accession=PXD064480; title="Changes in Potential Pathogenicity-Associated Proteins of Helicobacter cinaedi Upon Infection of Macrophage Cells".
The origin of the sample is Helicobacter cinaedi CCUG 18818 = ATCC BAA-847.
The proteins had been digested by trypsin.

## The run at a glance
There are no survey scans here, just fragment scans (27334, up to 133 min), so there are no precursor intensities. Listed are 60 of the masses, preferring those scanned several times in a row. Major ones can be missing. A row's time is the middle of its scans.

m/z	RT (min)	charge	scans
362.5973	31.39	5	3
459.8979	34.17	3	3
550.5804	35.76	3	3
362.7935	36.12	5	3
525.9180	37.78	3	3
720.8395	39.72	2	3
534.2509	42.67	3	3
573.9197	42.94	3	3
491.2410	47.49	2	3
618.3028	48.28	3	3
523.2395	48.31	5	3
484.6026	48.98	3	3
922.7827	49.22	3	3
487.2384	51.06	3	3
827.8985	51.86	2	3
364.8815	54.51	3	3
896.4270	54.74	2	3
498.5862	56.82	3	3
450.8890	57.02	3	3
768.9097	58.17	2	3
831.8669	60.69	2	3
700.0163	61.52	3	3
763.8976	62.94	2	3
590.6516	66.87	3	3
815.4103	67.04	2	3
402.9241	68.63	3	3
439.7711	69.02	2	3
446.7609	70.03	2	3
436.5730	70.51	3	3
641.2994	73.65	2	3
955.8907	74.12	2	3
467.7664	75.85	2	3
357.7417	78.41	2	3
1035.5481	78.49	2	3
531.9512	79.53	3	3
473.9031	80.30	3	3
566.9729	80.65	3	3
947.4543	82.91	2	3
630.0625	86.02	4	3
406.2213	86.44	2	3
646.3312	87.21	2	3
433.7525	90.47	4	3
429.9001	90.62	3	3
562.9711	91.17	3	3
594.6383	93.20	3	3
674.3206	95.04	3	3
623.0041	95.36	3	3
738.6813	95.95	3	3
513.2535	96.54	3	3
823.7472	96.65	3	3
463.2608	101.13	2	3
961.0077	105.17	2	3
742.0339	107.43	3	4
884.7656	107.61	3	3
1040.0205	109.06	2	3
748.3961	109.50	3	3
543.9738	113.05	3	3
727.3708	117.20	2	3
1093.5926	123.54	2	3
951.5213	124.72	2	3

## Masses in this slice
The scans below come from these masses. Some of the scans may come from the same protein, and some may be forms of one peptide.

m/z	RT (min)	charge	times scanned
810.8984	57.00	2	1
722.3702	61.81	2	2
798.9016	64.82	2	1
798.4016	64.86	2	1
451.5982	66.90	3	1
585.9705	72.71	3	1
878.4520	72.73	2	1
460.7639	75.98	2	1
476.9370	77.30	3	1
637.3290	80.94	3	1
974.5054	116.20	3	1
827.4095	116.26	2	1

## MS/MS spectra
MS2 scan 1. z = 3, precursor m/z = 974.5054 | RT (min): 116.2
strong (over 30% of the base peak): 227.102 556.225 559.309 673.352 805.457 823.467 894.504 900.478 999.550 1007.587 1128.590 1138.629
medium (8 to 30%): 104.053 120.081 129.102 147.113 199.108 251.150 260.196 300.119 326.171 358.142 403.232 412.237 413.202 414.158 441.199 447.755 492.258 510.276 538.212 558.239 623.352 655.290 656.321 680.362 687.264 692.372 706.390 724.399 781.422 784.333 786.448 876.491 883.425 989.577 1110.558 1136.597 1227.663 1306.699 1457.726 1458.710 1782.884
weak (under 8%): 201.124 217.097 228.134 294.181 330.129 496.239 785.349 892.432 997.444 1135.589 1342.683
Sequence: IHTSAITVAIMPEVDDVEVNINPSDLK selected as M+1 (firm)
Peak labels: 104.053 is immonium M, 129.102 is y(1)-H2O, 147.113 is y(1), 199.108 is internal-PE-CO, 201.124 is internal-TV, 227.102 is internal-PE, 228.134 is internal-NI, 251.150 is b(2), 260.196 is y(2), 300.119 is internal-PSD, 326.171 is internal-PEV, 330.129 is internal-VDD, 358.142 is internal-MPE, 403.232 is b(8)-H2O^2, 412.237 is b(8)^2, 413.202 is internal-PSDL, 441.199 is internal-PEVD, 447.755 is b(9)^2, 492.258 is b(5)-H2O, 556.225 is internal-PEVDD, 559.309 is y(5), 623.352 is b(6), 655.290 is internal-PEVDDV, 656.321 is y(6)-NH3, 673.352 is y(6), 706.390 is b(7)-H2O, 724.399 is b(7), 805.457 is b(8)-H2O, 823.467 is b(8), 876.491 is b(9)-H2O, 883.425 is y(16)-NH3^2, 894.504 is b(9), 900.478 is y(8), 989.577 is b(10)-H2O, 999.550 is y(9), 1007.587 is b(10), 1128.590 is y(10), 1138.629 is b(11), 1227.663 is y(11), 1342.683 is y(12), 1782.884 is y(16)

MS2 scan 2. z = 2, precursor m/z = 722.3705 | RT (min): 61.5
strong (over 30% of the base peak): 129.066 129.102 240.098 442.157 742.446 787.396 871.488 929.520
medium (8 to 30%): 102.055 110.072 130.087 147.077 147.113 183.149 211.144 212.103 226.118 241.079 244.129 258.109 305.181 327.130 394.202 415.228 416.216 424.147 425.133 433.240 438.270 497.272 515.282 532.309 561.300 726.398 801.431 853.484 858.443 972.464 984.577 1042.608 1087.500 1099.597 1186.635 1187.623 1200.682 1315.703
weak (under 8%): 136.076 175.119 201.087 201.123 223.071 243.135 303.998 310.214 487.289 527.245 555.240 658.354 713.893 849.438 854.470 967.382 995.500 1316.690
Sequence: EQSDIEPIVQSAK (firm)
Peak labels: 102.055 is a(1), 129.102 is y(1)-H2O, 130.087 is y(1)-NH3, 147.113 is y(1), 183.149 is internal-PI-CO, 201.123 is y(2)-NH3, 211.144 is internal-PI, 240.098 is b(2)-H2O, 241.079 is b(2)-NH3, 243.135 is internal-IE, 258.109 is b(2), 305.181 is y(3), 310.214 is internal-PIV, 327.130 is b(3)-H2O, 415.228 is y(4)-H2O, 416.216 is y(4)-NH3, 433.240 is y(4), 438.270 is internal-PIVQ, 442.157 is b(4)-H2O, 515.282 is y(5)-NH3, 532.309 is y(5), 555.240 is b(5)-H2O, 742.446 is y(7), 853.484 is y(8)-H2O, 854.470 is y(8)-NH3, 871.488 is y(8), 984.577 is y(9), 1099.597 is y(10), 1186.635 is y(11)

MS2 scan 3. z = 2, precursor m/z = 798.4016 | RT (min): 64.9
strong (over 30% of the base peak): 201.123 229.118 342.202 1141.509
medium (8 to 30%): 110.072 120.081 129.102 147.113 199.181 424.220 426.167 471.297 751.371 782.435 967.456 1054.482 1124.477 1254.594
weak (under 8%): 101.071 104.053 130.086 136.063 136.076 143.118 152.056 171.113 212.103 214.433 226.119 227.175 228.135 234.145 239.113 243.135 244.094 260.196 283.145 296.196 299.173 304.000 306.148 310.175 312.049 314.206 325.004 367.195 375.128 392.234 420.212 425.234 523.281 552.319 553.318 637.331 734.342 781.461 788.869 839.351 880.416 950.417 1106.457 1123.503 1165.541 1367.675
Sequence: VEIISSSENNVGGYK (firm)
Peak labels: 129.102 is y(1)-H2O, 130.086 is y(1)-NH3, 136.076 is immonium Y, 147.113 is y(1), 199.181 is internal-II-CO, 201.123 is a(2), 227.175 is internal-II, 229.118 is b(2), 243.135 is internal-EI, 244.094 is internal-EN, 310.175 is y(2), 314.206 is a(3), 342.202 is b(3), 367.195 is y(3), 424.220 is y(4), 523.281 is y(5), 637.331 is y(6), 734.342 is y(7)-NH3, 751.371 is y(7), 880.416 is y(8), 950.417 is y(9)-NH3, 967.456 is y(9), 1054.482 is y(10), 1123.503 is y(11)-H2O, 1124.477 is y(11)-NH3, 1141.509 is y(11), 1254.594 is y(12), 1367.675 is y(13)

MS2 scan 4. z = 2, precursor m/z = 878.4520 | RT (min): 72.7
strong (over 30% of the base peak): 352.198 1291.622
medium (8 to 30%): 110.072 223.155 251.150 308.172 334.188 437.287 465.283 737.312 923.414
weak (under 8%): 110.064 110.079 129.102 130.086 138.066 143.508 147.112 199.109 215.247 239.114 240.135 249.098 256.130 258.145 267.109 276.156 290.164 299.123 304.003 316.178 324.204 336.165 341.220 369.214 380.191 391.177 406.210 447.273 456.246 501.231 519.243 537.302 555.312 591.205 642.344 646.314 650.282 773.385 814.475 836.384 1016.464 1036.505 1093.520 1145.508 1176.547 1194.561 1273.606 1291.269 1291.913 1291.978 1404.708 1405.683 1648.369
Sequence: ITHIPTGISVSMQDEK (firm)
Peak labels: 110.072 is immonium H, 129.102 is y(1)-H2O, 130.086 is y(1)-NH3, 147.112 is y(1), 199.109 is internal-PT, 223.155 is internal-HI-CO, 239.114 is internal-TH, 251.150 is internal-HI, 256.130 is internal-PTG, 258.145 is y(2)-H2O, 276.156 is y(2), 324.204 is a(3), 334.188 is b(3)-H2O, 352.198 is b(3), 369.214 is internal-IPTG, 437.287 is a(4), 447.273 is b(4)-H2O, 456.246 is internal-PTGIS, 465.283 is b(4), 501.231 is y(4)-H2O, 519.243 is y(4), 555.312 is internal-PTGISV, 646.314 is y(12)^2, 650.282 is y(5), 737.312 is y(6), 836.384 is y(7), 923.414 is y(8), 1036.505 is y(9), 1093.520 is y(10), 1176.547 is y(11)-H2O, 1194.561 is y(11), 1273.606 is y(12)-H2O, 1291.622 is y(12), 1404.708 is y(13)

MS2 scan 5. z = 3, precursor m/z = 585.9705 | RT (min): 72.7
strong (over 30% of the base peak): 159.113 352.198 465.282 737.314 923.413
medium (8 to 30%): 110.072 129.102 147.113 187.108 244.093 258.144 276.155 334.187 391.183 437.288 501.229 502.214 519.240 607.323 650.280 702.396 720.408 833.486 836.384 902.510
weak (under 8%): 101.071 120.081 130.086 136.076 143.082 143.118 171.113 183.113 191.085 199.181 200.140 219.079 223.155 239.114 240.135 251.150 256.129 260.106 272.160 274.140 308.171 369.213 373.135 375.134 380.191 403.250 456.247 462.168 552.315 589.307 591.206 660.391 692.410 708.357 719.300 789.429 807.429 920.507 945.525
Same neutral mass as scan 4, in a different charge state and at about the same time. Recurring here: that scan's b(4), y(1), y(2), y(4), y(5), y(6), y(7) and y(8).
Sequence: ITHIPTGISVSMQDEK (firm)
Peak labels: 101.071 is immonium Q, 110.072 is immonium H, 129.102 is y(1)-H2O, 130.086 is y(1)-NH3, 143.118 is internal-GI-CO, 147.113 is y(1), 159.113 is internal-SV-CO, 171.113 is internal-GI, 187.108 is internal-SV, 191.085 is internal-SM-CO, 219.079 is internal-SM, 223.155 is internal-HI-CO, 239.114 is internal-TH, 244.093 is internal-QD, 251.150 is internal-HI, 256.129 is internal-PTG, 258.144 is y(2)-H2O, 260.106 is internal-MQ, 272.160 is internal-TGI, 274.140 is internal-SVS, 276.155 is y(2), 334.187 is b(3)-H2O, 352.198 is b(3), 369.213 is internal-IPTG, 373.135 is internal-QDE, 375.134 is internal-MQD, 391.183 is y(3), 437.288 is a(4), 456.247 is internal-PTGIS, 462.168 is internal-SMQD, 465.282 is b(4), 501.229 is y(4)-H2O, 502.214 is y(4)-NH3, 519.240 is y(4), 650.280 is y(5), 692.410 is a(7), 702.396 is b(7)-H2O, 719.300 is y(6)-H2O, 720.408 is b(7), 737.314 is y(6), 833.486 is b(8), 836.384 is y(7), 902.510 is b(9)-H2O, 923.413 is y(8)

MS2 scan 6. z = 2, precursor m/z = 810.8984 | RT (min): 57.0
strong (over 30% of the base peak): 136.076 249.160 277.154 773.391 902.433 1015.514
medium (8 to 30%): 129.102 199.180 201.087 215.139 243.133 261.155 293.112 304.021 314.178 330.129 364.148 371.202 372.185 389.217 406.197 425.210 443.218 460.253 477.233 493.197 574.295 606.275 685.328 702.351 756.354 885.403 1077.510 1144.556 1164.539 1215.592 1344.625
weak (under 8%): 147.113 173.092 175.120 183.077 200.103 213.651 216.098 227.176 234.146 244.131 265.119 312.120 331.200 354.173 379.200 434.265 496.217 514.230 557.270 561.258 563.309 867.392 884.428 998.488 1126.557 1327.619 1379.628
Sequence: LYEAELEAQNAQNK (firm)
Peak labels: 129.102 is y(1)-H2O, 136.076 is immonium Y, 147.113 is y(1), 173.092 is internal-EA-CO, 183.077 is internal-EA-H2O, 200.103 is internal-AQ, 201.087 is internal-EA, 215.139 is internal-EL-CO, 243.133 is internal-EL, 244.131 is y(2)-NH3, 249.160 is a(2), 261.155 is y(2), 265.119 is internal-YE-CO, 277.154 is b(2), 293.112 is internal-YE, 312.120 is internal-EAE-H2O, 330.129 is internal-EAE, 364.148 is internal-YEA, 371.202 is y(3)-H2O, 372.185 is y(3)-NH3, 389.217 is y(3), 406.197 is b(3), 460.253 is y(4), 477.233 is b(4), 557.270 is y(5)-NH3, 574.295 is y(5), 606.275 is b(5), 685.328 is y(6)-NH3, 702.351 is y(6), 756.354 is y(7)-NH3, 773.391 is y(7), 884.428 is y(8)-H2O, 885.403 is y(8)-NH3, 902.433 is y(8), 998.488 is y(9)-NH3, 1015.514 is y(9), 1126.557 is y(10)-H2O, 1144.556 is y(10), 1215.592 is y(11), 1327.619 is y(12)-NH3, 1344.625 is y(12)

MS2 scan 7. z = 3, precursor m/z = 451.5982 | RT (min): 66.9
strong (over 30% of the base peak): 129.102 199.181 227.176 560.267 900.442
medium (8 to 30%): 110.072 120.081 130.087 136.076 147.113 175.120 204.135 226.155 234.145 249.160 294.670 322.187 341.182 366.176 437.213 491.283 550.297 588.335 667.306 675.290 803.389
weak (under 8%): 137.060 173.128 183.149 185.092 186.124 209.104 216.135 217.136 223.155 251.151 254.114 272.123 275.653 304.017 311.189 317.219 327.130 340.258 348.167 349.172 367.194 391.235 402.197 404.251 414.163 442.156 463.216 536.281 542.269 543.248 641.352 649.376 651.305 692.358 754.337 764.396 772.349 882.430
Sequence: LLLIPKDPNDSK (firm)
Peak labels: 129.102 is y(1)-H2O, 130.087 is y(1)-NH3, 147.113 is y(1), 199.181 is a(2), 216.135 is y(2)-H2O, 226.155 is internal-PK, 227.176 is b(2), 234.145 is y(2), 272.123 is y(5)-NH3^2, 327.130 is internal-DPN, 340.258 is b(3), 341.182 is internal-PKD, 349.172 is y(3), 402.197 is y(7)^2, 414.163 is internal-PNDS, 442.156 is internal-DPND, 463.216 is y(4), 560.267 is y(5), 667.306 is internal-PKDPND, 675.290 is y(6), 803.389 is y(7), 882.430 is y(8)-H2O, 900.442 is y(8)
Probable second peptide in the scan: IAHIDVDPSSIGK/3 at m/z 451.25, with 204.135 is y(2), 317.219 is y(3), 322.187 is b(3), 404.251 is y(4), 491.283 is y(5), 550.297 is b(5), 588.335 is y(6), 764.396 is b(7)

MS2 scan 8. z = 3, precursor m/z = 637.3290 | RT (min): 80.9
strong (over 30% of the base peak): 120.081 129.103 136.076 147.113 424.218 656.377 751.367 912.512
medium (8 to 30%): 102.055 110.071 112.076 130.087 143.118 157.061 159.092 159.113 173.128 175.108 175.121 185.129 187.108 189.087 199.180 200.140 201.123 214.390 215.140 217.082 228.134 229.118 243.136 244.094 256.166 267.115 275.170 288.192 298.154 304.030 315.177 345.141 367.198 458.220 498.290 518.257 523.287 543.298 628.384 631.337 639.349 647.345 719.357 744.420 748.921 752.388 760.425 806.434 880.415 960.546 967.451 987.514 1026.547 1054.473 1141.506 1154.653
Against scan 3, this peptide measures about 314.18 Da heavier. The peaks in common include scan 3's y(3), y(4), y(5), y(7), y(8), y(9), y(10) and y(11). Shifted by that mass: that scan's b(2) to 543.298 (b(4) here), b(3) to 656.377 (b(5) here).
Sequence: WKVEIISSSENNVGGYK (firm)
Peak labels: 102.055 is immonium E, 129.103 is y(1)-H2O, 130.087 is y(1)-NH3, 136.076 is immonium Y, 147.113 is y(1), 159.092 is immonium W, 298.154 is b(2)-NH3, 315.177 is b(2), 367.198 is y(3), 424.218 is y(4), 523.287 is y(5), 543.298 is b(4), 628.384 is a(5), 639.349 is b(5)-NH3, 656.377 is b(5), 751.367 is y(7), 880.415 is y(8), 967.451 is y(9), 1054.473 is y(10), 1141.506 is y(11)

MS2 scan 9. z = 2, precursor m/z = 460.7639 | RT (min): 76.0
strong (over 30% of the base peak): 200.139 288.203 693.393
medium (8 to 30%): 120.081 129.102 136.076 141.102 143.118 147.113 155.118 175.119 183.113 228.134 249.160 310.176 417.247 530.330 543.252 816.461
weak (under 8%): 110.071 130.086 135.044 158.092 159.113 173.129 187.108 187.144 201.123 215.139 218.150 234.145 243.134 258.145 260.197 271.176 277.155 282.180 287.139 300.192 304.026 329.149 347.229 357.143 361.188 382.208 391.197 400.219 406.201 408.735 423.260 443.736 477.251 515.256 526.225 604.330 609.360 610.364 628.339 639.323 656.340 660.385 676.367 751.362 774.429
Sequence: NIYLEIR (firm)
Peak labels: 136.076 is immonium Y, 158.092 is y(1)-NH3, 175.119 is y(1), 200.139 is a(2), 215.139 is internal-LE-CO, 228.134 is b(2), 243.134 is internal-LE, 249.160 is internal-IY-CO, 271.176 is y(2)-NH3, 277.155 is internal-IY, 288.203 is y(2), 391.197 is b(3), 400.219 is y(3)-NH3, 406.201 is internal-YLE, 417.247 is y(3), 530.330 is y(4), 676.367 is y(5)-NH3, 693.393 is y(5)
Probable second peptide in the scan: QREEIISVLYK/3 at m/z 459.93, with 147.113 is y(1), 310.176 is y(2), 423.260 is y(3), 543.252 is b(4), 609.360 is y(5), 656.340 is b(5)

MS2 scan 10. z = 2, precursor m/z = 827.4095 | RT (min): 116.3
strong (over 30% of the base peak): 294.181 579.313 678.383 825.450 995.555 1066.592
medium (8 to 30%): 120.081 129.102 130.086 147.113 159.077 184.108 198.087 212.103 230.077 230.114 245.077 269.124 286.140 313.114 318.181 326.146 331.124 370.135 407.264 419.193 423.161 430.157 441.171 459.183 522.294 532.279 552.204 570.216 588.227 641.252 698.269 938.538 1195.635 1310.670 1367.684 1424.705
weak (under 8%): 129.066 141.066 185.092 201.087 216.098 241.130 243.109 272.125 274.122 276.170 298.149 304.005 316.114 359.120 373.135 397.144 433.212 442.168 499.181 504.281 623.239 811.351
Sequence: AGTGGDEAGIFVGDLFK (firm)
Peak labels: 120.081 is immonium F, 129.066 is b(2), 129.102 is y(1)-H2O, 130.086 is y(1)-NH3, 141.066 is internal-GT-H2O, 147.113 is y(1), 159.077 is internal-GT, 198.087 is internal-GTG-H2O, 201.087 is internal-EA, 212.103 is b(3)-H2O, 216.098 is internal-GTG, 230.077 is internal-GGD, 230.114 is b(3), 245.077 is internal-DE, 269.124 is b(4)-H2O, 272.125 is internal-VGD, 276.170 is y(2)-H2O, 286.140 is internal-GDL, 294.181 is y(2), 316.114 is internal-DEA, 318.181 is internal-GIF, 326.146 is b(5)-H2O, 331.124 is internal-TGGD, 359.120 is internal-GGDE, 373.135 is internal-GDEA, 407.264 is y(3), 419.193 is internal-FVGD, 441.171 is b(6)-H2O, 459.183 is b(6), 504.281 is y(4)-H2O, 522.294 is y(4), 570.216 is b(7)-H2O, 579.313 is y(5), 588.227 is b(7), 641.252 is b(8)-H2O, 678.383 is y(6), 698.269 is b(9)-H2O, 811.351 is b(10)-H2O, 825.450 is y(7), 938.538 is y(8), 995.555 is y(9), 1066.592 is y(10), 1195.635 is y(11), 1310.670 is y(12), 1367.684 is y(13), 1424.705 is y(14)

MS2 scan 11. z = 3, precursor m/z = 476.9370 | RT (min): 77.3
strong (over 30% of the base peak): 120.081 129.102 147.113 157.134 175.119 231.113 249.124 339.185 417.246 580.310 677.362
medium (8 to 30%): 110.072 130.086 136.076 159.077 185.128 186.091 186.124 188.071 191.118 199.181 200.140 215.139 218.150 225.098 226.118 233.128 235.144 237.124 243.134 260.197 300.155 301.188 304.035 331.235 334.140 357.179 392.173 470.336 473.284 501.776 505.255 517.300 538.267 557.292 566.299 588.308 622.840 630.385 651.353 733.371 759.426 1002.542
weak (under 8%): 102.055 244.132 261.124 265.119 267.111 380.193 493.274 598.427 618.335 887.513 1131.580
Sequence: ALLEDKELGELAK (firm)
Peak labels: 102.055 is immonium E, 129.102 is y(1)-H2O, 130.086 is y(1)-NH3, 147.113 is y(1), 157.134 is a(2), 185.128 is b(2), 200.140 is y(2)-H2O, 218.150 is y(2), 300.155 is internal-ELG, 331.235 is y(3), 501.776 is y(9)^2, 517.300 is y(5), 557.292 is y(10)-H2O^2, 566.299 is y(10)^2, 622.840 is y(11)^2, 630.385 is y(6), 759.426 is y(7), 887.513 is y(8), 1002.542 is y(9), 1131.580 is y(10)

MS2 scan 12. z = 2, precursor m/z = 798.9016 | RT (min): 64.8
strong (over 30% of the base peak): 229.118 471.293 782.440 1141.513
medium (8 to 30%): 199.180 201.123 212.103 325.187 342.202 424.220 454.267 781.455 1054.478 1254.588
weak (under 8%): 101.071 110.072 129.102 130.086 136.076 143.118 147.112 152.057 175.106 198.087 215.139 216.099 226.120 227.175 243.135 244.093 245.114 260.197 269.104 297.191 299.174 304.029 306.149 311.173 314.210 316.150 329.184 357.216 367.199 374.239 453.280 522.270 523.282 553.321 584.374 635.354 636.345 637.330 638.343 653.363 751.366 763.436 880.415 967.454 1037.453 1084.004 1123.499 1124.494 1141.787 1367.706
Sequence: VEIISSSENNVGGYK selected as M+1 (firm)
Peak labels: 129.102 is y(1)-H2O, 130.086 is y(1)-NH3, 136.076 is immonium Y, 147.112 is y(1), 201.123 is a(2), 229.118 is b(2), 314.210 is a(3), 342.202 is b(3), 367.199 is y(3), 424.220 is y(4), 523.282 is y(5), 637.330 is y(6), 751.366 is y(7), 880.415 is y(8), 967.454 is y(9), 1037.453 is y(10)-NH3, 1054.478 is y(10), 1123.499 is y(11)-H2O, 1124.494 is y(11)-NH3, 1141.513 is y(11), 1254.588 is y(12)

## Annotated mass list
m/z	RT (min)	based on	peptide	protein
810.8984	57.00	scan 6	LYEAELEAQNAQNK	prfA
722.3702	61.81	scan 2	EQSDIEPIVQSAK	prfA
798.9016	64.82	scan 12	VEIISSSENNVGGYK selected as M+1	prfA
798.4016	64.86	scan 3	VEIISSSENNVGGYK	prfA
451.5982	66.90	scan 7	LLLIPKDPNDSK	prfA
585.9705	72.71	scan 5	ITHIPTGISVSMQDEK	prfA
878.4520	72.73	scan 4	ITHIPTGISVSMQDEK	prfA
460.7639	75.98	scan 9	NIYLEIR	prfA
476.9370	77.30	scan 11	ALLEDKELGELAK	prfA
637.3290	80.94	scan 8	WKVEIISSSENNVGGYK	prfA
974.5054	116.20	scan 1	IHTSAITVAIMPEVDDVEVNINPSDLK selected as M+1	prfA
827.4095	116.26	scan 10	AGTGGDEAGIFVGDLFK	prfA

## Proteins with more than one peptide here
- Scans 1, 2, 3, 4, 5, 6, 7, 8, 9, 10, 11 and 12: 10 peptides of Peptide chain release factor 1 (prfA, A0AAI8MMM7). These scans cover residues 38-50, 64-76, 95-130, 141-157, 193-219, 242-257 and 274-287 of its 354 residues.